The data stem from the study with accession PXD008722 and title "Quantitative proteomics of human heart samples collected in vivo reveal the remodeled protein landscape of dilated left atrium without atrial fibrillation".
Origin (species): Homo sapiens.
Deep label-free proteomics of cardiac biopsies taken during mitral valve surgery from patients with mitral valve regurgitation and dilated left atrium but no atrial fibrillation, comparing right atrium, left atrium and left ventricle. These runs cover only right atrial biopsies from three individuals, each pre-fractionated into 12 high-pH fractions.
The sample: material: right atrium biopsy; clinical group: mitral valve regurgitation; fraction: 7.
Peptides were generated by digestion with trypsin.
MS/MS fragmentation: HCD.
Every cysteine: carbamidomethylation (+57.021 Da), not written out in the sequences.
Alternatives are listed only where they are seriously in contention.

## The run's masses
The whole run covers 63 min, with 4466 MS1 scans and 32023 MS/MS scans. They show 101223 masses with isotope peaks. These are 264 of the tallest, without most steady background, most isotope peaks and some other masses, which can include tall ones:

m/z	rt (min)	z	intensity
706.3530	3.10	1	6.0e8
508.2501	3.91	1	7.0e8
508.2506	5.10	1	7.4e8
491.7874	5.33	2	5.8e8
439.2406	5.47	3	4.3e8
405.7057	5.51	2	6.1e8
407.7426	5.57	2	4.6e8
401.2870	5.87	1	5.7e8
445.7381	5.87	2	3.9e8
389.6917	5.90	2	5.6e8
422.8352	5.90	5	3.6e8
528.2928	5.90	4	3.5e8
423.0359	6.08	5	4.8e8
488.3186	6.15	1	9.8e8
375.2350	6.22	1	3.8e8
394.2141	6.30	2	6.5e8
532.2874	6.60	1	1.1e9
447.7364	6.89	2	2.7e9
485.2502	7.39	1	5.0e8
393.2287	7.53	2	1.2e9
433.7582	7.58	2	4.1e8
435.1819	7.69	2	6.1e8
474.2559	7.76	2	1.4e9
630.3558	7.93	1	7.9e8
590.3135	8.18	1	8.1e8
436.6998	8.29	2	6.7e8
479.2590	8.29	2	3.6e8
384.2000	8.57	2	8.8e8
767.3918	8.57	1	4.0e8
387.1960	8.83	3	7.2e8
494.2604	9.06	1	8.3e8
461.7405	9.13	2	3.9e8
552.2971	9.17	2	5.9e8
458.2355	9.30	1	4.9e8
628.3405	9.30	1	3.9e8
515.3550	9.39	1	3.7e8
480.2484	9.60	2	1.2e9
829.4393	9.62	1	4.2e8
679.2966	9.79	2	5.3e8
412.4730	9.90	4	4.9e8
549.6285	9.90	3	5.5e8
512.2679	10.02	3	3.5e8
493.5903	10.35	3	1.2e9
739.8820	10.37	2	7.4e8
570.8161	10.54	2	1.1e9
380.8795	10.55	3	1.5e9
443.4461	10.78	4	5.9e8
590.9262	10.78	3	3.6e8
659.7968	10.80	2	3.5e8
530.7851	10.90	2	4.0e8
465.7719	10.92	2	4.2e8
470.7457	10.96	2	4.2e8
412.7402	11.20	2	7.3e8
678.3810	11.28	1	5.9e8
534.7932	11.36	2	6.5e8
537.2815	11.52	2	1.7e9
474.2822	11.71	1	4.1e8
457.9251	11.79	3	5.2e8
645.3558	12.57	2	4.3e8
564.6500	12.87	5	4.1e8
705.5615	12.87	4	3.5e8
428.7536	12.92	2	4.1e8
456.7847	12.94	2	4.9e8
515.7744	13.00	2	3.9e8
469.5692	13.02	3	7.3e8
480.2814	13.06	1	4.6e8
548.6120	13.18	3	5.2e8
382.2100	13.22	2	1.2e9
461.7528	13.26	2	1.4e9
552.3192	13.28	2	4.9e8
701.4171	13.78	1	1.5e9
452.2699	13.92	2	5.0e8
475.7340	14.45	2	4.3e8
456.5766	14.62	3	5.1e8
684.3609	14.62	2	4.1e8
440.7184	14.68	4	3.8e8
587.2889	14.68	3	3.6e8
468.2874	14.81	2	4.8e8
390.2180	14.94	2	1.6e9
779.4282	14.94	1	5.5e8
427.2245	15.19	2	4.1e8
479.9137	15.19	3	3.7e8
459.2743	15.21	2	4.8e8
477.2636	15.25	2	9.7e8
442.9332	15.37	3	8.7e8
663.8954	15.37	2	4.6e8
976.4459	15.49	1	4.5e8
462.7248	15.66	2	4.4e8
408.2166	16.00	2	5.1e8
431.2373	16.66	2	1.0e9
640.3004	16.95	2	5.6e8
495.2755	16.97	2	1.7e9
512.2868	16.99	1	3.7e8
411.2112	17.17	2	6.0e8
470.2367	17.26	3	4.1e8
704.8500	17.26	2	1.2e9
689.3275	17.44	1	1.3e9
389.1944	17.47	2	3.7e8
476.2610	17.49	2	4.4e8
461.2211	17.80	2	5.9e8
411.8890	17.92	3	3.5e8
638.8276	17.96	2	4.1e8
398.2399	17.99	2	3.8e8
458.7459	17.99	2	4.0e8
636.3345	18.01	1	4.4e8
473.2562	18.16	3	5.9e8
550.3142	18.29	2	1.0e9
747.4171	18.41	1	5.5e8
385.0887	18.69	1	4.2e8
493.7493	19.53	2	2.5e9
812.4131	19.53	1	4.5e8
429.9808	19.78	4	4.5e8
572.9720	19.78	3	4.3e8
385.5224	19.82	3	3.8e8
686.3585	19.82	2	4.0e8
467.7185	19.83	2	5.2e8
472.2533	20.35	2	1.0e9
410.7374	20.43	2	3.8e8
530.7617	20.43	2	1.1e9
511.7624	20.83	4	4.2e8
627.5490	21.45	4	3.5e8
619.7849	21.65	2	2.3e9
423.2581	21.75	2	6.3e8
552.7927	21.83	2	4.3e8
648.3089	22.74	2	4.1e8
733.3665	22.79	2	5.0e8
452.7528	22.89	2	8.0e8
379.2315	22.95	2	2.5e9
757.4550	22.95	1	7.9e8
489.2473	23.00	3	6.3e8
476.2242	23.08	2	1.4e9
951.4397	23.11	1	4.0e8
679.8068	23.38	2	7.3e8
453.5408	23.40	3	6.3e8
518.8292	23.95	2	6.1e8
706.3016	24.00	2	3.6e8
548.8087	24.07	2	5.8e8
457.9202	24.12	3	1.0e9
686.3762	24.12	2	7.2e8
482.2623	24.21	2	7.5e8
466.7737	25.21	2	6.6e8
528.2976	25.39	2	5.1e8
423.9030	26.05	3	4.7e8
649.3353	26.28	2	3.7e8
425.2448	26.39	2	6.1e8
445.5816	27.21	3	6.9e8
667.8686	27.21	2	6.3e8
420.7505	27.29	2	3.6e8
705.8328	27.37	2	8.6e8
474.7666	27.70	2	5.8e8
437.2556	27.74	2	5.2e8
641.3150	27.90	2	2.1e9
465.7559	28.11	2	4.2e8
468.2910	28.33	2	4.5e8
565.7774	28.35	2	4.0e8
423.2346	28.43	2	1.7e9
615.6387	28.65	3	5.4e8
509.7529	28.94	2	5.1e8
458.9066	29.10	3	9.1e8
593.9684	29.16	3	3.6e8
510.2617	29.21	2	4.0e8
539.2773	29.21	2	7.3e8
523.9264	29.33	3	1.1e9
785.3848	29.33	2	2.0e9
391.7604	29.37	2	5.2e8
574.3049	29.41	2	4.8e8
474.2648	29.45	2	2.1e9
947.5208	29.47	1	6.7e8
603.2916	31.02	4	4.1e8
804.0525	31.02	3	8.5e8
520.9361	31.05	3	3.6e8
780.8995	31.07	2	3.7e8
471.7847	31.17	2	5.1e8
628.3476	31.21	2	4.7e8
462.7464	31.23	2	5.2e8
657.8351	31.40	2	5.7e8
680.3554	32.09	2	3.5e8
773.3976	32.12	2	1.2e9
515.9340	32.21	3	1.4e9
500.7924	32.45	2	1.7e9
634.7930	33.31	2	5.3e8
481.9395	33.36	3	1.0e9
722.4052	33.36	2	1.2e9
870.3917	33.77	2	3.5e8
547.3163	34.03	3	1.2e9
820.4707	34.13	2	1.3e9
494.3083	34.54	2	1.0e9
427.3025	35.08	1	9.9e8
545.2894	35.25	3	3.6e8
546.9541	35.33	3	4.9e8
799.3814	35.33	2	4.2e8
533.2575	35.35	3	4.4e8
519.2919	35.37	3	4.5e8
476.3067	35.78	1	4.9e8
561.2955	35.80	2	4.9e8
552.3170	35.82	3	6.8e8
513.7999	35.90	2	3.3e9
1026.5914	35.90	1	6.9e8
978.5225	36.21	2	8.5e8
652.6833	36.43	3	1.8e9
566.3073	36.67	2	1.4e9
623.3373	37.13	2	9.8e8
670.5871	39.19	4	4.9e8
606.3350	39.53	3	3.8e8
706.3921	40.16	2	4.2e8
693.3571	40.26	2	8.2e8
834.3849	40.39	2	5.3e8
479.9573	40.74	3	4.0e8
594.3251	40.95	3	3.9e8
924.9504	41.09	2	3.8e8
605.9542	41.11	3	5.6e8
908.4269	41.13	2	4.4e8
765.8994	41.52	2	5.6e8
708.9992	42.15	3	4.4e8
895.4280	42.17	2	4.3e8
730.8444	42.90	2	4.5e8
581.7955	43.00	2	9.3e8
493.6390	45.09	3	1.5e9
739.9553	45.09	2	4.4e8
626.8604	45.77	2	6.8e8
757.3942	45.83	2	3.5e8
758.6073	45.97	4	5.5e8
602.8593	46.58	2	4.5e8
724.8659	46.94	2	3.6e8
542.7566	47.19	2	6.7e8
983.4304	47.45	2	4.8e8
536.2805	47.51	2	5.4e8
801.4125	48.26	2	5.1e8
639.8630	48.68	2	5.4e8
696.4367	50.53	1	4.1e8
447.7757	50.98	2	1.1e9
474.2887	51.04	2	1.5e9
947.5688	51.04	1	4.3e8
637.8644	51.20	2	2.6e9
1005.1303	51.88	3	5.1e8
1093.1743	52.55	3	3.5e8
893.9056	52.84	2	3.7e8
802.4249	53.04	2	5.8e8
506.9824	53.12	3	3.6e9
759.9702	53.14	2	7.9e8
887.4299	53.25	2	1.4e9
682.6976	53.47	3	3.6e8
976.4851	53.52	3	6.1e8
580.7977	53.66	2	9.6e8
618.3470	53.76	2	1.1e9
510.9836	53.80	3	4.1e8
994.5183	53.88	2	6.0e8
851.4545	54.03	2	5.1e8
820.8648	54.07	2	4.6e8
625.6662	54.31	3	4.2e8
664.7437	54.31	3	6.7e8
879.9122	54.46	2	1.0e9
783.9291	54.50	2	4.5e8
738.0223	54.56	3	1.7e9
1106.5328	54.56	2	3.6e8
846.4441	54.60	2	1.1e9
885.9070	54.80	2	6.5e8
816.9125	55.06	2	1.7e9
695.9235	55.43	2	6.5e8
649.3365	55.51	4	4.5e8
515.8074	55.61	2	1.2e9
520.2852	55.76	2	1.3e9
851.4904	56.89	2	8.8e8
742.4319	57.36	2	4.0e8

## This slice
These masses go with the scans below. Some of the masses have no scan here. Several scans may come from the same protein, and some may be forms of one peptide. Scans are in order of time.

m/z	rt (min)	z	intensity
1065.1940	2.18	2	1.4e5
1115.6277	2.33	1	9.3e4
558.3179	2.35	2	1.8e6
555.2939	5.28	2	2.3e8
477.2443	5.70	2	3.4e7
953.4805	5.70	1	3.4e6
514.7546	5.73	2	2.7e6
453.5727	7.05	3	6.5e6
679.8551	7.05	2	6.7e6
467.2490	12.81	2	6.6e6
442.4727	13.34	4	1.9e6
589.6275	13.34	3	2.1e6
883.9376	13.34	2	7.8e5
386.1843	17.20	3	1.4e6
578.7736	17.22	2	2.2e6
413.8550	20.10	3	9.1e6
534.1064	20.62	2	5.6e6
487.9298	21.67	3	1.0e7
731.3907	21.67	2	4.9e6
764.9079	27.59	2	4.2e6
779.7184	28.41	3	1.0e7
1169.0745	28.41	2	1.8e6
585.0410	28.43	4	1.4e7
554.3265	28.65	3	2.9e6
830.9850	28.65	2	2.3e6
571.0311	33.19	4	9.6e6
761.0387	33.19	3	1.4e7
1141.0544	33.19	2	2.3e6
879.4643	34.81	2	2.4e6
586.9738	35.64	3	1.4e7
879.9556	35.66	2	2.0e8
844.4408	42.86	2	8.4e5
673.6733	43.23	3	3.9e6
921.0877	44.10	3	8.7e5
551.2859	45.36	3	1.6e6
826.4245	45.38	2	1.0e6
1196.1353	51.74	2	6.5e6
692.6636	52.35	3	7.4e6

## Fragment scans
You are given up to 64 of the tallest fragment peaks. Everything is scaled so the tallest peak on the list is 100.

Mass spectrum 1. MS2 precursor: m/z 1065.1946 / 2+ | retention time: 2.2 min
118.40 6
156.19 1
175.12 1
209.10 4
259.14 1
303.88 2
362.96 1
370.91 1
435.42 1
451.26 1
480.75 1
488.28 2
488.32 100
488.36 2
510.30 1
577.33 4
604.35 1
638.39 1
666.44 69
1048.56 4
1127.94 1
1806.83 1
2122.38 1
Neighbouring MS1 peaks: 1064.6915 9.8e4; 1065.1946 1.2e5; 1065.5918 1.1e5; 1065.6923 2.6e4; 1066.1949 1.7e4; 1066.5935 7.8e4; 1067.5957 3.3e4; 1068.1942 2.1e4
Labelled peaks: none made
Candidates: unassigned

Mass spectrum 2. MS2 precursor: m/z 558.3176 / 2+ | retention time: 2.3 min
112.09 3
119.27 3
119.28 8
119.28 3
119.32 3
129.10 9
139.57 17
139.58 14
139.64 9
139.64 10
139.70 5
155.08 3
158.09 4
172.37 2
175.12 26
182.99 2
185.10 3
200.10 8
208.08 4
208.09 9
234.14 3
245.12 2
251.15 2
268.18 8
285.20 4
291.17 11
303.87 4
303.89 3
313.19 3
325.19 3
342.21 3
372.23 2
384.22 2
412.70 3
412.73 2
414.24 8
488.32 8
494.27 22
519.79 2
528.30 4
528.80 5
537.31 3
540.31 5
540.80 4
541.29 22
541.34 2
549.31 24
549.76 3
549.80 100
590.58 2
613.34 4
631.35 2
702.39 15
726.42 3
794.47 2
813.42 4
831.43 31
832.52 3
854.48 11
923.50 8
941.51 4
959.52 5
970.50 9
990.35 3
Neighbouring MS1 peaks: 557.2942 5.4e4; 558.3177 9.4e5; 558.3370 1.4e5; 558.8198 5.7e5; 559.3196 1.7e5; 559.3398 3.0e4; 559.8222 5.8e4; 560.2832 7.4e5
Labelled peaks: imm. R-NH3 at 112.09; y(1)-NH3 at 158.09; y(1) at 175.12; int AQ at 200.10; y(2)-NH3 at 245.12; b(2)-NH3 at 268.18; b(2) at 285.20; int AQL at 313.19; b(3) at 414.24; y(8)++ at 494.27; p-H2O++ at 549.31; p-NH3++ at 549.80; b(5) at 613.34; y(5) at 631.35; y(6) at 702.39; b(6) at 726.42; y(7)-H2O at 813.42; y(7) at 831.43; b(7) at 854.48; b(8)-H2O at 923.50; b(8) at 941.51; y(8)-NH3 at 970.50
Candidates:
#1 KREAQLQSR: very high

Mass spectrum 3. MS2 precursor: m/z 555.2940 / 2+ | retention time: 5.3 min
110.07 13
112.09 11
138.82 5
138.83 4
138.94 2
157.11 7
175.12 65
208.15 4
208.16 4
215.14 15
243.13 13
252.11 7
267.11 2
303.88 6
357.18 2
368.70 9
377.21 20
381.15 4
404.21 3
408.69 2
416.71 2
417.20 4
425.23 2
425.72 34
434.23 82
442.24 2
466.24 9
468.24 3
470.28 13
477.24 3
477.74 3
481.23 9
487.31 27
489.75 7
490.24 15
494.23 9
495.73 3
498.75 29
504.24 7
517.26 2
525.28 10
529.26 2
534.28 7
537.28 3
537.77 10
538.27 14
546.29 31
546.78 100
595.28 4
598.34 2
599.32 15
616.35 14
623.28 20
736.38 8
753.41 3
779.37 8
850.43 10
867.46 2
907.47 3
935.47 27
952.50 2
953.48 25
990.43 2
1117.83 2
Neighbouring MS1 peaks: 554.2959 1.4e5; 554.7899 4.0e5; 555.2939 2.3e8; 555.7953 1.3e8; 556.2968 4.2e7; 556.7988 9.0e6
Labelled peaks: imm. H at 110.07; imm. R-NH3 at 112.09; y(1)-H2O at 157.11; y(1) at 175.12; a(2) at 215.14; b(2) at 243.13; int NH at 252.11; int HE at 267.11; b(3) at 357.18; y(6)-NH3++ at 368.70; y(6)++ at 377.21; int ENH at 381.15; y(7)-H2O++ at 425.23; y(7)-NH3++ at 425.72; y(7)++ at 434.23; int EGVR at 442.24; a(4) at 466.24; b(8)++ at 468.24; y(4)-NH3 at 470.28; y(4) at 487.31; y(8)-H2O++ at 489.75; y(8)-NH3++ at 490.24; b(4) at 494.23; y(8)++ at 498.75; p-H2O++ at 546.29; p-NH3++ at 546.78; a(5) at 595.28; y(5)-H2O at 598.34; y(5)-NH3 at 599.32; y(5) at 616.35; b(5) at 623.28; y(6)-NH3 at 736.38; y(6) at 753.41; b(7) at 779.37; y(7)-NH3 at 850.43; y(7) at 867.46; a(8) at 907.47; b(8) at 935.47
Candidates:
#1 IENHEGVRR: very high

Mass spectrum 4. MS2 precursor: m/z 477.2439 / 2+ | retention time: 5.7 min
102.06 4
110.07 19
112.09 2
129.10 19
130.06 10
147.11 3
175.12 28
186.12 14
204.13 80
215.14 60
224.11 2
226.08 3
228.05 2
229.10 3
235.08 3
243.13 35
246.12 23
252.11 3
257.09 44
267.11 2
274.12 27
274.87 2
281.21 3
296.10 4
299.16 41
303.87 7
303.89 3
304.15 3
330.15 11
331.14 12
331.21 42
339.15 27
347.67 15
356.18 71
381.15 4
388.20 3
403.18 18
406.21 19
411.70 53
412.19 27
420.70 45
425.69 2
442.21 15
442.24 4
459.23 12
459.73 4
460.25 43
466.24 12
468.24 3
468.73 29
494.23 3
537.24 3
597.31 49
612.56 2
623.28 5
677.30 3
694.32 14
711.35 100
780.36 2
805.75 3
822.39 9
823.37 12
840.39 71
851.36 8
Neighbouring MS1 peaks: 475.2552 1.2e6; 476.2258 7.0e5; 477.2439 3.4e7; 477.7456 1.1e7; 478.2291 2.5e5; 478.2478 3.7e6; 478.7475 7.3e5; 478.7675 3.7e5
Compared with scan 3, this peptide measures about 156.10 Da lighter. Recurring here: scan 3's b(2), b(4), b(5) and y(1). Shifted by that mass, divided by the ion's charge: that scan's y(4) to 331.21 (y(3) here), y(5) to 460.25 (y(4) here), y(6) to 597.31 (y(5) here), y(6)++ to 299.16 (y(5)++ here), y(7) to 711.35 (y(6) here).
Labelled peaks: imm. E at 102.06; imm. H at 110.07; imm. R-NH3 at 112.09; y(1) at 175.12; a(2) at 215.14; int NH-CO at 224.11; b(2) at 243.13; int NH at 252.11; int HE at 267.11; y(5)++ at 299.16; y(3) at 331.21; y(6)-NH3++ at 347.67; y(6)++ at 356.18; int ENH at 381.15; y(7)-H2O++ at 411.70; y(7)-NH3++ at 412.19; y(7)++ at 420.70; y(4)-H2O at 442.24; y(4) at 460.25; a(4) at 466.24; p-H2O++ at 468.24; p-NH3++ at 468.73; b(4) at 494.23; y(5) at 597.31; b(5) at 623.28; y(6)-NH3 at 694.32; y(6) at 711.35; y(7)-H2O at 822.39; y(7)-NH3 at 823.37; y(7) at 840.39
Candidates:
#1 IENHEGVR: very high

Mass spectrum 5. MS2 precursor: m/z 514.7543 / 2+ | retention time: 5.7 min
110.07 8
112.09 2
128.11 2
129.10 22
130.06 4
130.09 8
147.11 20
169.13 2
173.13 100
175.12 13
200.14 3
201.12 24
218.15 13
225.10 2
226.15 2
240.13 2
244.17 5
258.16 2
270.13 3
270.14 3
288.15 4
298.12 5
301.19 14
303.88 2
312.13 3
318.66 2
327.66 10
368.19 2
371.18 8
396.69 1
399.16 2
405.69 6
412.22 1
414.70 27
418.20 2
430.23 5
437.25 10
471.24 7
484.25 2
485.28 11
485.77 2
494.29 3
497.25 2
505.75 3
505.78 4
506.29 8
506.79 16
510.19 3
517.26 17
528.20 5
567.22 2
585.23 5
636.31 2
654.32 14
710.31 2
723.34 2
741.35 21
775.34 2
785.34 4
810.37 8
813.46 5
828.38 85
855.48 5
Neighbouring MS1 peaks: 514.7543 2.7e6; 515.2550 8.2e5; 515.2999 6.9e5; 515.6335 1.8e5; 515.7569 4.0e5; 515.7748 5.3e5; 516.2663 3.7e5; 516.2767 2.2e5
Labelled peaks: imm. H at 110.07; y(1)-H2O at 129.10; y(1)-NH3 at 130.09; y(1) at 147.11; a(2) at 173.13; b(2) at 201.12; int SH at 225.10; y(2)-H2O at 226.15; y(2) at 244.17; b(3)-H2O at 270.14; b(3) at 288.15; y(3) at 301.19; int SSH at 312.13; y(6)-H2O++ at 318.66; y(6)++ at 327.66; y(7)++ at 371.18; int SSHS at 399.16; y(8)-H2O++ at 405.69; y(4)-H2O at 412.22; y(8)++ at 414.70; y(4) at 430.23; y(9)++ at 471.24; p-H2O++ at 505.75; y(5) at 517.26; y(6)-H2O at 636.31; y(6) at 654.32; b(7)-H2O at 710.31; y(7)-H2O at 723.34; y(7) at 741.35; b(8) at 785.34; y(8)-H2O at 810.37; y(8) at 828.38
Candidates:
#1 SLSSHSEGPK: very high

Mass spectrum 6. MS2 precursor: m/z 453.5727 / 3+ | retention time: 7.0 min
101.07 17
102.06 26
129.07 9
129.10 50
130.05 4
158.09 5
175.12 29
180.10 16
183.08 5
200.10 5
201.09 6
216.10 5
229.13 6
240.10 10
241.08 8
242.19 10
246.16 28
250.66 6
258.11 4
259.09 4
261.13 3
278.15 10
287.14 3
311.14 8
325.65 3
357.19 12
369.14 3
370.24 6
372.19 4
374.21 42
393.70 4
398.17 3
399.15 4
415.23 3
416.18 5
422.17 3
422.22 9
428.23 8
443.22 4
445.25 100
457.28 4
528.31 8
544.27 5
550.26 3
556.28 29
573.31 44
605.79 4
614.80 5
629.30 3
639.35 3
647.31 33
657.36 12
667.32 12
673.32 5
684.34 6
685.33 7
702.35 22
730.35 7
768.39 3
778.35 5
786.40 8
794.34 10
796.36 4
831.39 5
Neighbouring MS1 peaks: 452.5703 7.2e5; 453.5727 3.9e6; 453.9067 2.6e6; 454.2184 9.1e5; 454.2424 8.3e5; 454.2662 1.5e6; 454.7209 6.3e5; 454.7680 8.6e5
Labelled peaks: imm. Q at 101.07; imm. E at 102.06; y(1)-NH3 at 158.09; y(1) at 175.12; int AE-H2O at 183.08; int QA at 200.10; int AE at 201.09; int QS at 216.10; y(2)-NH3 at 229.13; int EQ-H2O at 240.10; int EE-H2O at 241.08; b(2) at 242.19; y(2) at 246.16; int EQ at 258.11; int EE at 259.09; int QSA at 287.14; y(3)-NH3 at 357.19; b(3) at 370.24; y(3) at 374.21; b(7)++ at 393.70; int KQSA at 415.23; int QSAE at 416.18; y(4)-NH3 at 428.23; y(4) at 445.25; b(4) at 457.28; b(5) at 528.31; y(10)-H2O++ at 550.26; y(5)-NH3 at 556.28; y(5) at 573.31; y(11)-NH3++ at 614.80; b(6)-H2O at 639.35; b(6) at 657.36; y(6)-H2O at 684.34; y(6)-NH3 at 685.33; y(6) at 702.35; b(7)-H2O at 768.39; b(7) at 786.40; y(7) at 831.39
Candidates:
#1 LKQSAEEQAQAR: high

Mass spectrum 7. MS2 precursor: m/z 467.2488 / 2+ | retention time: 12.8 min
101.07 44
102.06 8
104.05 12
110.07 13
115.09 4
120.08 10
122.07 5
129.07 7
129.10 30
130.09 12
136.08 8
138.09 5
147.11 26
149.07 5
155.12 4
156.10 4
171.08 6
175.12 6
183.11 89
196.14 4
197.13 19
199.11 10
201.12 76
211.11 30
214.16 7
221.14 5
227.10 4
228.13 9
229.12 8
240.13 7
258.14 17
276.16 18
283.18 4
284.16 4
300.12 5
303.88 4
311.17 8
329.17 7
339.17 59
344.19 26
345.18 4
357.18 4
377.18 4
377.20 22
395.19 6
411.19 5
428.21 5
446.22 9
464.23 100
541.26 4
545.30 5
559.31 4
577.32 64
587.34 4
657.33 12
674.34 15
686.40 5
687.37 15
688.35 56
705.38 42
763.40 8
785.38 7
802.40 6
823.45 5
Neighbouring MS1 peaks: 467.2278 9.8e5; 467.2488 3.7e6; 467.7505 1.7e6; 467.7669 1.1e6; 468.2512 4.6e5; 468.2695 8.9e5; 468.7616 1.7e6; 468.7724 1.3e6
Labelled peaks: imm. Q at 101.07; a(1) at 102.06; y(1)-H2O at 129.10; y(1)-NH3 at 130.09; y(1) at 147.11; a(2) at 201.12; b(2)-H2O at 211.11; int VQ at 228.13; b(2) at 229.12; y(2)-H2O at 258.14; y(2) at 276.16; b(3)-H2O at 339.17; y(6)-H2O++ at 344.19; b(3) at 357.18; y(3) at 377.20; y(4)-H2O at 446.22; y(4) at 464.23; y(5)-H2O at 559.31; y(5) at 577.32; y(6)-H2O at 687.37; y(6)-NH3 at 688.35; y(6) at 705.38
Candidates:
#1 EVQISTEK: very high

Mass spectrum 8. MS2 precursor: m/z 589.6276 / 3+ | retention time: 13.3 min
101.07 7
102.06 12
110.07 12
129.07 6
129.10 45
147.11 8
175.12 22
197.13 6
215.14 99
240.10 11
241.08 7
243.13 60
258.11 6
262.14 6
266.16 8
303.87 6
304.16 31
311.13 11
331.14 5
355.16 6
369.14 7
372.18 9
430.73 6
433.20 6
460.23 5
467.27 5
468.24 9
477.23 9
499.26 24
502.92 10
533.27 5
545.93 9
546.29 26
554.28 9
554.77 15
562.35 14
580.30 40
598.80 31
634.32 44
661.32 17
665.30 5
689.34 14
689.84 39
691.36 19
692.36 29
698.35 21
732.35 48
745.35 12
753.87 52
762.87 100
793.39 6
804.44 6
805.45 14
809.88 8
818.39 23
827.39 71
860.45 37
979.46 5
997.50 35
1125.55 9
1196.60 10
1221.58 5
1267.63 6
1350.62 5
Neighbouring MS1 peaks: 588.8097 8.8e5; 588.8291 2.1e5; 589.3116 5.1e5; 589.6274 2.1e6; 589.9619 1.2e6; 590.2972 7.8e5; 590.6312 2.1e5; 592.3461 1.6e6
Labelled peaks: imm. Q at 101.07; imm. E at 102.06; imm. H at 110.07; y(1) at 175.12; a(2) at 215.14; int EQ-H2O at 240.10; b(2) at 243.13; int EQ at 258.11; int HK at 266.16; y(2) at 304.16; b(3) at 372.18; y(7)++ at 430.73; y(3) at 433.20; y(8)++ at 499.26; y(4) at 546.29; y(9)-H2O++ at 554.28; y(9)-NH3++ at 554.77; y(10)++ at 598.80; y(11)++ at 634.32; y(5) at 661.32; y(12)-H2O++ at 689.34; y(12)-NH3++ at 689.84; y(12)++ at 698.35; y(6) at 732.35; y(13)-H2O++ at 753.87; y(13)++ at 762.87; y(14)-H2O++ at 818.39; y(14)++ at 827.39; y(7) at 860.45; y(8) at 997.50; y(9) at 1125.55; y(10) at 1196.60; b(11) at 1221.58; y(11) at 1267.63
Candidates:
#1 LEEQAAQHKADIEER: very high

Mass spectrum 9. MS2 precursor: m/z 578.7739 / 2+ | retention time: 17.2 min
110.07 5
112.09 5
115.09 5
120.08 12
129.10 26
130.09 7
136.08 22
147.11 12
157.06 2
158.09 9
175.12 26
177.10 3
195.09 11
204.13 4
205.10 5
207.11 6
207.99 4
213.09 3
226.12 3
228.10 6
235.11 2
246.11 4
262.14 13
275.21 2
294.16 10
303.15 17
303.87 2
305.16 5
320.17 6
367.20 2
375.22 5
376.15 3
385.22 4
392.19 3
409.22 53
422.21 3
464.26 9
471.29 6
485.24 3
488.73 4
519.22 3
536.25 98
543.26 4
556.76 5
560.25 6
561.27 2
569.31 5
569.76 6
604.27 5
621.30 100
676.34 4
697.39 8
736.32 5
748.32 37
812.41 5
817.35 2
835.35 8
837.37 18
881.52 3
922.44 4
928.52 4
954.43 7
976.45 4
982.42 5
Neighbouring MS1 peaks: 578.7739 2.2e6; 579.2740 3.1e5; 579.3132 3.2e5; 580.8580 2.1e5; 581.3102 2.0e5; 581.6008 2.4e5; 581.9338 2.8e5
Labelled peaks: imm. R-NH3 at 112.09; imm. F at 120.08; imm. Y at 136.08; y(1)-NH3 at 158.09; y(1) at 175.12; int SF-CO at 207.11; int DP at 213.09; int SF at 235.11; b(2)-NH3 at 303.15; y(2)-NH3 at 305.16; b(2) at 320.17; y(3)-NH3 at 392.19; y(3) at 409.22; y(8)-NH3++ at 488.73; b(4)-NH3 at 519.22; b(4) at 536.25; p-H2O++ at 569.76; y(5)-NH3 at 604.27; y(5) at 621.30; y(6) at 736.32; b(6) at 748.32; b(7)-H2O at 817.35; b(7) at 835.35; y(7) at 837.37; a(8) at 954.43; y(8)-NH3 at 976.45; b(8) at 982.42
Candidates:
#1 YRTDPDSFR: very high

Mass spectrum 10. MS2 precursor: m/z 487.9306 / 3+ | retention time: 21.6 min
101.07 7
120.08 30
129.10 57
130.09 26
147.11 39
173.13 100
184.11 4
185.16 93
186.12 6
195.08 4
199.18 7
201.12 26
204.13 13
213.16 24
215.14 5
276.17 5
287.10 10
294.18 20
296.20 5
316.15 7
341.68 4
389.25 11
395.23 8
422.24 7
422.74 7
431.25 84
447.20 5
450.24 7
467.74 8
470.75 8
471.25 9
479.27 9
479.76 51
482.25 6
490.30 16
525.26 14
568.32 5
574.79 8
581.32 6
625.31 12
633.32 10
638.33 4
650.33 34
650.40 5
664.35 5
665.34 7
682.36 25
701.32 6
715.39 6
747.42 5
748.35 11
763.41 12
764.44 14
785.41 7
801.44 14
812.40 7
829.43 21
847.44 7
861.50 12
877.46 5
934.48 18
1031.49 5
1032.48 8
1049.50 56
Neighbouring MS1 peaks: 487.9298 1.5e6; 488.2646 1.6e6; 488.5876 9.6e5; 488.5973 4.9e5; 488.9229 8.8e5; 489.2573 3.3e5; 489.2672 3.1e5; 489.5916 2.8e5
Labelled peaks: y(1)-H2O at 129.10; y(1)-NH3 at 130.09; y(1) at 147.11; a(2) at 185.16; y(2)-H2O at 186.12; y(2) at 204.13; b(2) at 213.16; int DGN at 287.10; b(3)-H2O at 296.20; int TVD at 316.15; y(4) at 389.25; int CTGK at 447.20; y(9)++ at 467.74; y(5) at 490.30; y(10)++ at 525.26; y(11)++ at 574.79; y(12)++ at 625.31; y(6) at 650.33; y(7) at 763.41; y(8) at 877.46; y(9) at 934.48; y(10)-H2O at 1031.49; y(10)-NH3 at 1032.48; y(10) at 1049.50
Candidates:
#1 VITVDGNICTGKGK: very high

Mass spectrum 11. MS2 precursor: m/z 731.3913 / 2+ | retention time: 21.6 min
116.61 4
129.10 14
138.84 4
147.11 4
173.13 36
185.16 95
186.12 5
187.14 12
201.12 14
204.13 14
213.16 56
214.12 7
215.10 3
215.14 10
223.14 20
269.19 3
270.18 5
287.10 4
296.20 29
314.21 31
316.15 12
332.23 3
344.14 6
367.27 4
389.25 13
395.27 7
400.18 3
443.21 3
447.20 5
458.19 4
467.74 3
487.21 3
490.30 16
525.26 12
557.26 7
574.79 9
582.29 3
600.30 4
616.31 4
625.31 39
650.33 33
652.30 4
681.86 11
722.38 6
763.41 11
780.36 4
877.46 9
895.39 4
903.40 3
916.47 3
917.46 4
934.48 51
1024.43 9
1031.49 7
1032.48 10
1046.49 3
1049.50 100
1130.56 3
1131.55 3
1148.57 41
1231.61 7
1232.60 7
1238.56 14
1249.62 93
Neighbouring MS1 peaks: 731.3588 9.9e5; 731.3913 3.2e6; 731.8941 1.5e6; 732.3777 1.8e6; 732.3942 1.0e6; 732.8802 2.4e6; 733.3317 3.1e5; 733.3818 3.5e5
The same neutral mass as scan 10, in a different charge state and at about the same time. The peaks in common include scan 10's y(7), y(8), y(9), y(9)++, y(10), y(10)++, y(11)++ and y(12)++.
Labelled peaks: y(1)-H2O at 129.10; y(1) at 147.11; int TV-CO at 173.13; a(2) at 185.16; y(2)-H2O at 186.12; int IT-CO at 187.14; int TV at 201.12; y(2) at 204.13; b(2) at 213.16; int VD at 215.10; int IT at 215.14; int DGN at 287.10; b(3)-H2O at 296.20; b(3) at 314.21; int TVD at 316.15; y(3) at 332.23; y(4) at 389.25; b(4)-H2O at 395.27; int DGNI at 400.18; int CTGK at 447.20; y(9)++ at 467.74; y(5) at 490.30; y(10)++ at 525.26; y(11)++ at 574.79; y(12)-H2O++ at 616.31; y(12)++ at 625.31; y(6) at 650.33; y(13)++ at 681.86; p-H2O++ at 722.38; y(7) at 763.41; y(8) at 877.46; y(9)-H2O at 916.47; y(9)-NH3 at 917.46; y(9) at 934.48; y(10)-H2O at 1031.49; y(10)-NH3 at 1032.48; y(10) at 1049.50; y(11)-NH3 at 1131.55; y(11) at 1148.57; y(12)-H2O at 1231.61; y(12)-NH3 at 1232.60; y(12) at 1249.62
Candidates:
#1 VITVDGNICTGKGK: very high

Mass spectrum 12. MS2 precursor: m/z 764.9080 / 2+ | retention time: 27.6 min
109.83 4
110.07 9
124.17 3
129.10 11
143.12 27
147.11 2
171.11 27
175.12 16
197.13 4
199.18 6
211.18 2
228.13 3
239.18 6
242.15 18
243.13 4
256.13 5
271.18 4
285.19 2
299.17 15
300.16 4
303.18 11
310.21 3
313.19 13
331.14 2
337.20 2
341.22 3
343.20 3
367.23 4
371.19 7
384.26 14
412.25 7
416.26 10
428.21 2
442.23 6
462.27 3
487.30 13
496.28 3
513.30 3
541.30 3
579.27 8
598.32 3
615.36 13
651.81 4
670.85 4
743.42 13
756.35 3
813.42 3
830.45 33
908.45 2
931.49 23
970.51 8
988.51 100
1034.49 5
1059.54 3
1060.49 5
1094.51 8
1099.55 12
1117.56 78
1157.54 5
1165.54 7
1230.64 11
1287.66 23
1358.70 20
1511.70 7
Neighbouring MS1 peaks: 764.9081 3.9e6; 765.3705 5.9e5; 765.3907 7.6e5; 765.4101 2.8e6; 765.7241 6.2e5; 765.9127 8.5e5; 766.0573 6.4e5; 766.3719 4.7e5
Labelled peaks: a(2) at 143.12; b(2) at 171.11; y(1) at 175.12; int VAG at 228.13; b(3) at 242.15; int LE at 243.13; a(4) at 271.18; b(4) at 299.17; int GLE at 300.16; y(2) at 303.18; int QAL at 313.19; int VAGL at 341.22; int AGLE at 371.19; a(5) at 384.26; b(5) at 412.25; y(3) at 416.26; y(4) at 487.30; a(6) at 513.30; b(6) at 541.30; b(7) at 598.32; y(5) at 615.36; y(13)-H2O++ at 670.85; y(6) at 743.42; y(7)-NH3 at 813.42; y(7) at 830.45; y(8) at 931.49; y(9)-H2O at 970.51; y(9) at 988.51; y(10)-H2O at 1099.55; y(10) at 1117.56; y(11) at 1230.64; y(12) at 1287.66; y(13) at 1358.70
Candidates:
#1 AVAGLEGTSQQALQR: very high

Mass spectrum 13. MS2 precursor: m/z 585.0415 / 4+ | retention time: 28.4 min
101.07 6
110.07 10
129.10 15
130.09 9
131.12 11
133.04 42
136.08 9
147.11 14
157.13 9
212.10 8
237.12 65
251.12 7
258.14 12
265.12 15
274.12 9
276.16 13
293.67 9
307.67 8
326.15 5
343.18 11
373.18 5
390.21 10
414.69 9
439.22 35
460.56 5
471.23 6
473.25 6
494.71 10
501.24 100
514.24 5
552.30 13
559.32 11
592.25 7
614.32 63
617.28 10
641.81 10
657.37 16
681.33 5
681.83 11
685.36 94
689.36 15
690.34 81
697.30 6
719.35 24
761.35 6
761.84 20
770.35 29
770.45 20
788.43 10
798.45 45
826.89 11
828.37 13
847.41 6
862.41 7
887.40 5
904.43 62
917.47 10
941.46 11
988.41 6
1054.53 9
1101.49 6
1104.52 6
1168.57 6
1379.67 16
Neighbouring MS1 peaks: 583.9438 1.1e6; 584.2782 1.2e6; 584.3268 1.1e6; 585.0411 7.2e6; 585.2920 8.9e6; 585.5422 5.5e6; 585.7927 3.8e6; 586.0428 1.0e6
Labelled peaks: imm. Q at 101.07; imm. H at 110.07; y(1)-H2O at 129.10; y(1)-NH3 at 130.09; imm. C(cam) at 133.04; imm. Y at 136.08; y(1) at 147.11; int PN at 212.10; b(4)++ at 251.12; y(2)-H2O at 258.14; int IC at 274.12; y(2) at 276.16; b(5)++ at 307.67; int PNN at 326.15; b(6)++ at 343.18; b(3) at 373.18; y(3) at 439.22; y(11)+++ at 460.56; b(8)-NH3++ at 471.23; a(4) at 473.25; b(4) at 501.24; y(4) at 552.30; int PNNHE at 592.25; b(5) at 614.32; y(10)++ at 641.81; a(6) at 657.37; y(11)-H2O++ at 681.33; y(11)-NH3++ at 681.83; b(6) at 685.36; y(5) at 689.36; y(11)++ at 690.34; y(12)-H2O++ at 761.35; y(12)-NH3++ at 761.84; y(12)++ at 770.35; a(7) at 770.45; y(6) at 788.43; b(7) at 798.45; y(13)++ at 826.89; y(14)++ at 862.41; y(7) at 917.47; b(8)-NH3 at 941.46; y(8) at 1054.53; y(9) at 1168.57; y(11) at 1379.67
Candidates:
#1 DRTQIAICPNNHEVHIYEK: very high

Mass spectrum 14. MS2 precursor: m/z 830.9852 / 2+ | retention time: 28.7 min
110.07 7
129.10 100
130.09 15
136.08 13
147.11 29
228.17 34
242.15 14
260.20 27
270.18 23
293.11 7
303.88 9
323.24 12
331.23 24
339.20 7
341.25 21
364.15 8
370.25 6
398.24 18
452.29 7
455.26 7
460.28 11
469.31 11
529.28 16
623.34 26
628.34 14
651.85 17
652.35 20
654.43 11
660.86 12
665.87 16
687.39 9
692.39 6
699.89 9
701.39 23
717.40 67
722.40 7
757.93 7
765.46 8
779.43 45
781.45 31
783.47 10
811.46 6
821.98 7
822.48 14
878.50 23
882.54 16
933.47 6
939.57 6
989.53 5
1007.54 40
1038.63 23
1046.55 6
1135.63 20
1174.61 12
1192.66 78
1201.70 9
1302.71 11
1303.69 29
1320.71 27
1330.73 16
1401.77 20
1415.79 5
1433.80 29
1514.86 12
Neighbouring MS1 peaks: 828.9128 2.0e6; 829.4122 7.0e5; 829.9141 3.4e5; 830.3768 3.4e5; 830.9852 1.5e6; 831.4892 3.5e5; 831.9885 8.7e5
Labelled peaks: y(1)-H2O at 129.10; y(1)-NH3 at 130.09; imm. Y at 136.08; y(1) at 147.11; b(2) at 228.17; int LQ at 242.15; y(2) at 260.20; int YE at 293.11; b(3)-H2O at 323.24; y(3) at 331.23; b(3) at 341.25; int YEA at 364.15; int KLQ at 370.25; b(4)-NH3 at 452.29; y(4) at 460.28; b(4) at 469.31; y(5) at 623.34; y(12)-H2O++ at 651.85; y(12)-NH3++ at 652.35; b(6) at 654.43; y(12)++ at 660.86; b(12)++ at 665.87; b(13)-H2O++ at 692.39; b(13)++ at 701.39; y(13)++ at 717.40; y(6) at 722.40; b(14)++ at 757.93; b(7)-H2O at 765.46; y(7) at 779.43; y(14)++ at 781.45; b(7) at 783.47; p-H2O++ at 821.98; p-NH3++ at 822.48; y(8) at 878.50; b(8) at 882.54; b(9) at 939.57; y(9)-H2O at 989.53; y(9) at 1007.54; b(10) at 1038.63; y(10) at 1135.63; y(11) at 1192.66; b(11) at 1201.70; y(12)-H2O at 1302.71; y(12)-NH3 at 1303.69; y(12) at 1320.71; b(12) at 1330.73; b(13) at 1401.77; y(13)-H2O at 1415.79; y(13) at 1433.80; b(14) at 1514.86
Candidates:
#1 VKLQGKEVGVYEALK: very high

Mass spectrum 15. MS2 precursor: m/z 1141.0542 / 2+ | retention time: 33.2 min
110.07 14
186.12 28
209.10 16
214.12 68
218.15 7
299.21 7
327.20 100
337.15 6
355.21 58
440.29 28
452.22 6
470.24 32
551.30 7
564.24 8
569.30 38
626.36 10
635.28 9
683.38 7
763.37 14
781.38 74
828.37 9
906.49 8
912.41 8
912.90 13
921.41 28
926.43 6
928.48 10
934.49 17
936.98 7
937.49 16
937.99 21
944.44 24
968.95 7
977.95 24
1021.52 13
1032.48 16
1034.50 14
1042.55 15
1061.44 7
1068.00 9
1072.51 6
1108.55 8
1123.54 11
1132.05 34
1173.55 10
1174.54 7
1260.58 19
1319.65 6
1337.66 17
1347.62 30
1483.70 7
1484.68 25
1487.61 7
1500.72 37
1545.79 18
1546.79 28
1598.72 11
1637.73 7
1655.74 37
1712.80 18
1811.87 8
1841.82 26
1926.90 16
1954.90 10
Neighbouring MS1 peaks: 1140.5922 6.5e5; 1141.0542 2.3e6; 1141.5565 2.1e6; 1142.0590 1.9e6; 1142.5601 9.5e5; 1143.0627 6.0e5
Labelled peaks: imm. H at 110.07; a(2) at 186.12; int HA at 209.10; b(2) at 214.12; y(2) at 218.15; a(3) at 299.21; b(3) at 327.20; y(3) at 355.21; b(4) at 440.29; y(4)-H2O at 452.22; y(4) at 470.24; int PDVN[+0.9840]H at 564.24; y(5) at 569.30; b(5) at 626.36; int PDVN[+0.9840]HA at 635.28; b(6) at 683.38; y(7)-H2O at 763.37; y(7) at 781.38; y(15)++ at 828.37; a(8) at 906.49; y(16)-H2O++ at 912.41; y(16)-NH3++ at 912.90; y(16)++ at 921.41; y(8)-H2O at 926.43; b(8) at 934.49; y(8) at 944.44; y(17)-H2O++ at 968.95; y(17)++ at 977.95; b(9) at 1021.52; b(18)++ at 1032.48; y(18)++ at 1034.50; b(19)++ at 1068.00; y(9) at 1072.51; b(10) at 1108.55; p-H2O++ at 1132.05; y(10) at 1173.55; y(11) at 1260.58; b(12)-H2O at 1319.65; b(12) at 1337.66; y(12) at 1347.62; b(13)-NH3 at 1483.70; y(13) at 1484.68; b(13) at 1500.72; y(14) at 1598.72; y(15)-H2O at 1637.73; y(15) at 1655.74; b(15) at 1712.80; b(16) at 1811.87; y(16) at 1841.82; b(17) at 1926.90; y(17) at 1954.90
Candidates:
#1 NVIIWGNHSSTQYPDVN[+0.9840]HAK: very high

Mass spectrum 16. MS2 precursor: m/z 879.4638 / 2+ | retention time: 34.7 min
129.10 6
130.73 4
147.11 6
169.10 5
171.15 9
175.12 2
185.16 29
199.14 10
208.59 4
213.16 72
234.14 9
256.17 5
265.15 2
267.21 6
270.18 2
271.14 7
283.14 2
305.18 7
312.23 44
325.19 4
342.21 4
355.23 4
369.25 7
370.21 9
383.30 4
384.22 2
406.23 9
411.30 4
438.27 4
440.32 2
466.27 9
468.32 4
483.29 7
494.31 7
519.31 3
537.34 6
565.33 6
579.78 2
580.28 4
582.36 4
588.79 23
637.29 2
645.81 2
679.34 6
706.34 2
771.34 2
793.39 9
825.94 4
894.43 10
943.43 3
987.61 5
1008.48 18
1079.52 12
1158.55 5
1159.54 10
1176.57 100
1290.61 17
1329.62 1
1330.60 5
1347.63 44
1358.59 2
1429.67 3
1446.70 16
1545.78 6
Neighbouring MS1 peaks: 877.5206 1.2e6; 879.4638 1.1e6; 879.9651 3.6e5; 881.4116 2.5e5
Labelled peaks: y(1)-H2O at 129.10; y(1) at 147.11; int PA at 169.10; int VV-CO at 171.15; a(2) at 185.16; int VV at 199.14; b(2) at 213.16; y(2) at 234.14; int VVG at 256.17; int VGN at 271.14; int NPA at 283.14; y(3) at 305.18; b(3) at 312.23; int IVVG at 369.25; int VVGN at 370.21; a(4) at 383.30; y(4) at 406.23; b(4) at 411.30; a(5) at 440.32; b(5) at 468.32; y(5) at 519.31; b(6)-NH3 at 565.33; y(11)-H2O++ at 579.78; y(11)-NH3++ at 580.28; b(6) at 582.36; y(11)++ at 588.79; y(12)-NH3++ at 637.29; y(12)++ at 645.81; y(6) at 679.34; y(7) at 793.39; y(8) at 894.43; y(9) at 1008.48; y(10) at 1079.52; y(11)-H2O at 1158.55; y(11)-NH3 at 1159.54; y(11) at 1176.57; y(12) at 1290.61; y(13)-H2O at 1329.62; y(13)-NH3 at 1330.60; y(13) at 1347.63; y(14)-NH3 at 1429.67; y(14) at 1446.70; y(15) at 1545.78
Candidates:
#1 VIVVGNPANTNCLTASK: very high

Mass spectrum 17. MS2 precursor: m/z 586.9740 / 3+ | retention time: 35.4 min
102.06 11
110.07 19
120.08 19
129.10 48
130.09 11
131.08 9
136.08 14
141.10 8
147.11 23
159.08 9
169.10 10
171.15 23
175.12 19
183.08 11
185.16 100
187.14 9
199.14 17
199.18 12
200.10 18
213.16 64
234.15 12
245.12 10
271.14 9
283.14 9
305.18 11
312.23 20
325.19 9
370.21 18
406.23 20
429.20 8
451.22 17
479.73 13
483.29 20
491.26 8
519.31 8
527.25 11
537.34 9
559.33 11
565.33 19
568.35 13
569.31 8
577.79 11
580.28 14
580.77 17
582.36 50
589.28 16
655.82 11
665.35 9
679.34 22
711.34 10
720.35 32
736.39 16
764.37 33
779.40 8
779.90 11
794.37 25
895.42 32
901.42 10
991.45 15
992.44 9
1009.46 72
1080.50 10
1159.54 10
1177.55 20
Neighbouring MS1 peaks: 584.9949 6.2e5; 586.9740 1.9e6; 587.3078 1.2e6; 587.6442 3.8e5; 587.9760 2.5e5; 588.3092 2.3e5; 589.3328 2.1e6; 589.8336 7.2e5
Against scan 16, the neutral mass is about 0.99 Da heavier. Shared peaks include that scan's b(3), b(6), y(1), y(2), y(3), y(4), y(5) and y(6). Shifted by that mass: scan 16's y(7) to 794.37, y(8) to 895.42, y(9) to 1009.46, y(10) to 1080.50, y(11) to 1177.55.
Labelled peaks: y(1)-H2O at 129.10; y(1)-NH3 at 130.09; int AS-CO at 131.08; int PA-CO at 141.10; y(1) at 147.11; int AS at 159.08; int PA at 169.10; int VV-CO at 171.15; a(2) at 185.16; int VV at 199.14; b(2) at 213.16; y(2) at 234.15; int VGN at 271.14; int NPA at 283.14; y(3) at 305.18; b(3) at 312.23; int VVGN at 370.21; y(4) at 406.23; y(5) at 519.31; b(6)-NH3 at 565.33; y(11)-H2O++ at 580.28; y(11)-NH3++ at 580.77; b(6) at 582.36; y(11)++ at 589.28; y(6) at 679.34; y(7) at 794.37; y(8) at 895.42; y(9)-H2O at 991.45; y(9)-NH3 at 992.44; y(9) at 1009.46; y(10) at 1080.50; y(11)-H2O at 1159.54; y(11) at 1177.55
Candidates:
#1 VIVVGNPANTN[+0.9840]CLTASK: very high

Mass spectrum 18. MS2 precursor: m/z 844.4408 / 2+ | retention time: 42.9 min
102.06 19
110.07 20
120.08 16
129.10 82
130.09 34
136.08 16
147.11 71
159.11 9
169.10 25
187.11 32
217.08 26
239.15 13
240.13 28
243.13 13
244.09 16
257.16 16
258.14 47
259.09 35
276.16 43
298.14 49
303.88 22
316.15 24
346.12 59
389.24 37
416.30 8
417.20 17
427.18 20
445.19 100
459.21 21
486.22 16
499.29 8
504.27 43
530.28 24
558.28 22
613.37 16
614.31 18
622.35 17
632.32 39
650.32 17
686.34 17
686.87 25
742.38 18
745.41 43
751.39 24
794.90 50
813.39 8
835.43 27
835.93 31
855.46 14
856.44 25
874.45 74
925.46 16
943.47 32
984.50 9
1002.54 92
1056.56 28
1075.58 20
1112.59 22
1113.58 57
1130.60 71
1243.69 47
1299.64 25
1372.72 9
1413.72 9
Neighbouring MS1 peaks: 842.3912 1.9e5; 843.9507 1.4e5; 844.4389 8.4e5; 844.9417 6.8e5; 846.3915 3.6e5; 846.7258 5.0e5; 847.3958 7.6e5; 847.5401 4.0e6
Labelled peaks: imm. E at 102.06; y(1)-H2O at 129.10; y(1)-NH3 at 130.09; y(1) at 147.11; a(2) at 159.11; b(2)-H2O at 169.10; b(2) at 187.11; int SE at 217.08; int EI at 243.13; int QD at 244.09; int QK at 257.16; y(2)-H2O at 258.14; int EE at 259.09; y(2) at 276.16; b(3)-H2O at 298.14; b(3) at 316.15; int SEE at 346.12; y(3) at 389.24; a(4) at 417.20; b(4)-H2O at 427.18; b(4) at 445.19; int SEEI at 459.21; int EIQD at 486.22; int EIQK at 499.29; y(4) at 504.27; a(5) at 530.28; b(5) at 558.28; y(5)-H2O at 614.31; y(10)++ at 622.35; y(5) at 632.32; b(11)++ at 650.32; b(6) at 686.34; y(11)++ at 686.87; y(6) at 745.41; y(12)++ at 751.39; y(13)++ at 794.90; p-H2O++ at 835.43; p-NH3++ at 835.93; y(7)-H2O at 856.44; y(7) at 874.45; b(8)-H2O at 925.46; b(8) at 943.47; y(8) at 1002.54; b(9) at 1056.56; y(9)-H2O at 1112.59; y(9)-NH3 at 1113.58; y(9) at 1130.60; y(10) at 1243.69; b(11) at 1299.64; y(11) at 1372.72
Candidates:
#1 VSEEIQKEIQDLEK: very high

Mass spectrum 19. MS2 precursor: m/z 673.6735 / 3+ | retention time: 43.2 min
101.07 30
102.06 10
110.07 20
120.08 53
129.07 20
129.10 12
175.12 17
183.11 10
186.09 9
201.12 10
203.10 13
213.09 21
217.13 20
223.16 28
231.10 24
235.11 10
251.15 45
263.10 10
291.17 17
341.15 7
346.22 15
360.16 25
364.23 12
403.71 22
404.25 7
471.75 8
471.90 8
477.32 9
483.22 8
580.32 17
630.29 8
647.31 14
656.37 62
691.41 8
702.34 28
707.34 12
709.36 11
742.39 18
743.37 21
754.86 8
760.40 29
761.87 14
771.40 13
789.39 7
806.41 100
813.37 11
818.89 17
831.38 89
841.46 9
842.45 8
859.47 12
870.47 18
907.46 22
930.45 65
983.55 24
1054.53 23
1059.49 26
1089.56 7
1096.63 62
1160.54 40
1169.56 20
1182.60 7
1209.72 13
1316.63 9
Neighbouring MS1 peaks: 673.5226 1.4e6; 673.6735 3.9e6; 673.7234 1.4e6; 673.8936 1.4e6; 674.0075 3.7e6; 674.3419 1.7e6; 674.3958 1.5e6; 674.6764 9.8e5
Labelled peaks: a(1) at 101.07; imm. E at 102.06; b(2)-H2O++ at 120.08; y(1)-H2O at 129.10; y(3) at 291.17; y(4) at 404.25; b(9)-H2O++ at 471.75; b(5)-NH3 at 483.22; b(6)-NH3 at 630.29; b(6) at 647.31; y(8) at 702.34; b(7)-H2O at 742.39; b(7)-NH3 at 743.37; b(7) at 760.40; y(9)-H2O at 813.37; y(9) at 831.38; b(8)-H2O at 841.46; b(8)-NH3 at 842.45; b(8) at 859.47; y(10) at 930.45; y(11) at 1059.49; b(10) at 1089.56; y(12) at 1160.54
Candidates:
#1 QKGADFLVTEVEN[-17.0265]GGSLGSK: very low

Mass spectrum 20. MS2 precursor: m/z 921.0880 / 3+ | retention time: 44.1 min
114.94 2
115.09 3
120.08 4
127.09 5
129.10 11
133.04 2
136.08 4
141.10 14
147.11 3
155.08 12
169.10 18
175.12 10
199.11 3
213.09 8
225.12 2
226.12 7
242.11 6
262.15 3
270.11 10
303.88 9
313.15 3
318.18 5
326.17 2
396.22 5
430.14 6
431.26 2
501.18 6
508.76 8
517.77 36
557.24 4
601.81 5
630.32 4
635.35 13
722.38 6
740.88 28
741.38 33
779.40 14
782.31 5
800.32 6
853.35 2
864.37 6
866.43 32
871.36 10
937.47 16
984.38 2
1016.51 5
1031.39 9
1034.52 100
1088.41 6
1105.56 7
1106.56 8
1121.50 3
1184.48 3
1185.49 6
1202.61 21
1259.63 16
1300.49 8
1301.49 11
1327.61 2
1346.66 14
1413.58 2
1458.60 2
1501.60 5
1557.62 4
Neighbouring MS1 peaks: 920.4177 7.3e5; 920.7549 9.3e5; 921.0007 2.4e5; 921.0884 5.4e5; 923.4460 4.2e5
Labelled peaks: int GP-CO at 127.09; imm. C(cam) at 133.04; imm. Y at 136.08; int PA-CO at 141.10; int GP at 155.08; int PA at 169.10; y(1) at 175.12; int PD at 213.09; b(2)-H2O at 225.12; int GPA at 226.12; int SGP at 242.11; y(2) at 262.15; int GPD at 270.11; int SGPA at 313.15; y(5)++ at 318.18; int PDL at 326.17; int CGPD at 430.14; int PCGGE at 501.18; y(10)-H2O++ at 508.76; y(10)++ at 517.77; b(5) at 557.24; y(12)++ at 601.81; y(13)++ at 630.32; y(5) at 635.35; y(6) at 722.38; y(7) at 779.40; b(8)-H2O at 782.31; b(8) at 800.32; b(9)-H2O at 853.35; y(8) at 866.43; b(9) at 871.36; y(9) at 937.47; y(10)-H2O at 1016.51; b(10) at 1031.39; y(10) at 1034.52; b(11) at 1088.41; y(11) at 1105.56; y(11) isotope at 1106.56; y(12) at 1202.61; y(13) at 1259.63; b(13) at 1300.49; b(13) isotope at 1301.49; y(14) at 1346.66; b(14) at 1413.58; b(16) at 1557.62
Candidates:
#1 ELGPCGGEACGPDLSGPAPASGSPYLSR picked at isotope +2: very high

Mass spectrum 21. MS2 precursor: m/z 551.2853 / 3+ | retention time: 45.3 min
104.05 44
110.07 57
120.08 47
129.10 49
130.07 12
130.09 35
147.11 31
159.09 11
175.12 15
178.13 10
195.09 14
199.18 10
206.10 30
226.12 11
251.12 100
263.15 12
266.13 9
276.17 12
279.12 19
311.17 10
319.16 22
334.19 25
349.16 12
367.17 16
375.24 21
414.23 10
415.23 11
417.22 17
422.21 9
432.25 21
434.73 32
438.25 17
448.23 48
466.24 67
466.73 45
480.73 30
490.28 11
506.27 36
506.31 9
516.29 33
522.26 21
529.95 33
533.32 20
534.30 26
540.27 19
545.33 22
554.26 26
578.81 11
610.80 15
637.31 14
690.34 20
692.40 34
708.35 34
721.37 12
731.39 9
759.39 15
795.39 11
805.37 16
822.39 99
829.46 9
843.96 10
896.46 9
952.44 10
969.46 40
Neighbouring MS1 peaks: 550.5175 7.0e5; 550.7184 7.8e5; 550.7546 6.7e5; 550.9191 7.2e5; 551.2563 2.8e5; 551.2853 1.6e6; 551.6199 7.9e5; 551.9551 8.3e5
Labelled peaks: imm. M at 104.05; imm. H at 110.07; imm. F at 120.08; y(1)-H2O at 129.10; y(1)-NH3 at 130.09; y(1) at 147.11; imm. W at 159.09; y(3) at 319.16; y(4)-H2O at 414.23; y(7)++ at 415.23; y(4) at 432.25; b(7)++ at 480.73; b(4) at 490.28; p-CH4SO+++ at 529.95; y(5) at 545.33; b(8)++ at 554.26; b(9)++ at 610.80; b(5) at 637.31; y(6) at 692.40; b(6)-CH4SO at 759.39; y(7) at 829.46
Candidates:
#1 LRYGM[+15.9949]WHFLLGDK: very high
Looks chimeric with: MFNWM[+15.9949]VTR [z=2] - y(1) at 175.12; y(2) at 276.17; b(2) at 279.12; y(3) at 375.24; y(5) at 708.35; y(6) at 822.39; y(7) at 969.46

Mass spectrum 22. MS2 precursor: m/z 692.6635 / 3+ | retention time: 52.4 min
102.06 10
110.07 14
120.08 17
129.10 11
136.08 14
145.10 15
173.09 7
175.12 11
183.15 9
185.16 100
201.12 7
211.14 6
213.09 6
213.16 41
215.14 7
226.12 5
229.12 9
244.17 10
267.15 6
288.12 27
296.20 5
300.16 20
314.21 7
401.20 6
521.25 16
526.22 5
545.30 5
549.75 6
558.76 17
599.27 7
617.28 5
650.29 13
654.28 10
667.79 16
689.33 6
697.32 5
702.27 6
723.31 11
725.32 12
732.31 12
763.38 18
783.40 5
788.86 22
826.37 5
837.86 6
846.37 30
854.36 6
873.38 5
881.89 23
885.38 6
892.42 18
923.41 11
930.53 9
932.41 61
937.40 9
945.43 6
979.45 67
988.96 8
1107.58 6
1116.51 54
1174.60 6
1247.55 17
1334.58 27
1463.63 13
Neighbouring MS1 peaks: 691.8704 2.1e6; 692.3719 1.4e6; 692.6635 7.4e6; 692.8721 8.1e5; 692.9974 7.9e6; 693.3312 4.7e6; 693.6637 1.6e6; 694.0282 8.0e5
Labelled peaks: imm. E at 102.06; imm. H at 110.07; int TA-CO at 145.10; int TA at 173.09; y(1) at 175.12; a(2) at 185.16; int DL-CO at 201.12; b(2) at 213.16; int LT at 215.14; int DL at 229.12; int TAD at 288.12; b(3)-H2O at 296.20; int ADL at 300.16; b(3) at 314.21; int LTAD at 401.20; y(4) at 521.25; y(9)-H2O++ at 549.75; y(9)++ at 558.76; y(5) at 650.29; y(11)++ at 667.79; y(12)-H2O++ at 723.31; y(12)++ at 732.31; y(6) at 763.38; y(13)++ at 788.86; y(14)-NH3++ at 837.86; y(14)++ at 846.37; y(15)-NH3++ at 873.38; y(15)++ at 881.89; y(7) at 892.42; y(16)-H2O++ at 923.41; y(16)++ at 932.41; y(8) at 979.45; y(17)++ at 988.96; y(9) at 1116.51; y(10) at 1247.55; y(11) at 1334.58; y(12) at 1463.63
Candidates:
#1 VLTADLESMHSELENMTR: very high

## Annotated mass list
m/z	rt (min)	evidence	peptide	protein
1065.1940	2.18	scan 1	unknown	-
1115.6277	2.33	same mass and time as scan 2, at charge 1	KREAQLQSR	MRPL55
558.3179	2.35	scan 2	KREAQLQSR	MRPL55
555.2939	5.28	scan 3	IENHEGVRR	PKM
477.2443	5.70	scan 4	IENHEGVR	PKM
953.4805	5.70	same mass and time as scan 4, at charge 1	IENHEGVR	PKM
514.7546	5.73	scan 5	SLSSHSEGPK	LMTK2
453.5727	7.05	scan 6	LKQSAEEQAQAR	PLEC
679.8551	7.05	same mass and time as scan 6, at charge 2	LKQSAEEQAQAR	PLEC
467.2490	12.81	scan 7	EVQISTEK	VPS13C
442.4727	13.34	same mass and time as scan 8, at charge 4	LEEQAAQHKADIEER	PLEC
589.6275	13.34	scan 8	LEEQAAQHKADIEER	PLEC
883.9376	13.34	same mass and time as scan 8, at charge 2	LEEQAAQHKADIEER	PLEC
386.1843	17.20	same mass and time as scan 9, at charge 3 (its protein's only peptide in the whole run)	YRTDPDSFR	LMOD3 (rests on one peptide)
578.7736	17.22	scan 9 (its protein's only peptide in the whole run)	YRTDPDSFR	LMOD3 (rests on one peptide)
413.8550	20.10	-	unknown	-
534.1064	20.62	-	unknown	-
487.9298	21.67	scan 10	VITVDGNICTGKGK	NDUFA10
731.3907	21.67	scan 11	VITVDGNICTGKGK	NDUFA10
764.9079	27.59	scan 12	AVAGLEGTSQQALQR	MYO18B
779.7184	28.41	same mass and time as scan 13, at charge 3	DRTQIAICPNNHEVHIYEK	ARPC1B
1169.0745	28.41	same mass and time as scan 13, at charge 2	DRTQIAICPNNHEVHIYEK	ARPC1B
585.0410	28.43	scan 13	DRTQIAICPNNHEVHIYEK	ARPC1B
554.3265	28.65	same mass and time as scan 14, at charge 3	VKLQGKEVGVYEALK	MDH1
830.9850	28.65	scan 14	VKLQGKEVGVYEALK	MDH1
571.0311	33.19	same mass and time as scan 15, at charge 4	NVIIWGNHSSTQYPDVN[+0.9840]HAK	MDH1
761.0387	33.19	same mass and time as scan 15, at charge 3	NVIIWGNHSSTQYPDVN[+0.9840]HAK	MDH1
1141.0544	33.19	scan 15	NVIIWGNHSSTQYPDVN[+0.9840]HAK	MDH1
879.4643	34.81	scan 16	VIVVGNPANTNCLTASK	MDH1
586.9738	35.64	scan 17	VIVVGNPANTN[+0.9840]CLTASK	MDH1
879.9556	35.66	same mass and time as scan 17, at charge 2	VIVVGNPANTN[+0.9840]CLTASK	MDH1
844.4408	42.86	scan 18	VSEEIQKEIQDLEK	VPS13C
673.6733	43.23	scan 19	QKGADFLVTEVEN[-17.0265]GGSLGSK (only a guess)	PKM, if the peptide is right
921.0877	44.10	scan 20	ELGPCGGEACGPDLSGPAPASGSPYLSR picked at isotope +2	LMTK2
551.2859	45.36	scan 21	LRYGM[+15.9949]WHFLLGDK	NDUFA10
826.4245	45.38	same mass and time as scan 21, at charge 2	LRYGM[+15.9949]WHFLLGDK	NDUFA10
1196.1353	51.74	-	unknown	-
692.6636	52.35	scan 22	VLTADLESMHSELENMTR	MYO18B

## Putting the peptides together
- Scans 3 and 4: 2 peptides of Pyruvate kinase PKM (PKM, P14618). These scans cover residues 271-279 of its 531 residues. Scan 19 may belong here too.
- Scans 5 and 20: 2 peptides of Serine/threonine-protein kinase LMTK2 (LMTK2, Q8IWU2). These scans cover residues 1246-1255 and 1375-1402 of its 1503 residues.
- Scans 6 and 8: 2 peptides of Plectin (PLEC, Q15149). These scans cover residues 2017-2031 and 2254-2265 of its 4684 residues.
- Scans 7 and 18: 2 peptides of Intermembrane lipid transfer protein VPS13C (VPS13C, Q709C8). These scans cover residues 421-434 and 1055-1062 of its 3753 residues.
- Scans 10, 11 and 21: 2 peptides of NADH dehydrogenase [ubiquinone] 1 alpha subcomplex subunit 10, mitochondrial (NDUFA10, O95299). These scans cover residues 36-48 and 59-72 of its 355 residues.
- Scans 12 and 22: 2 peptides of Unconventional myosin-XVIIIb (MYO18B, Q8IUG5). These scans cover residues 1142-1156 and 1856-1873 of its 2567 residues.
- Scans 14, 15, 16 and 17: 3 peptides of Malate dehydrogenase, cytoplasmic (MDH1, P40925). These scans cover residues 126-142 and 180-214 of its 334 residues.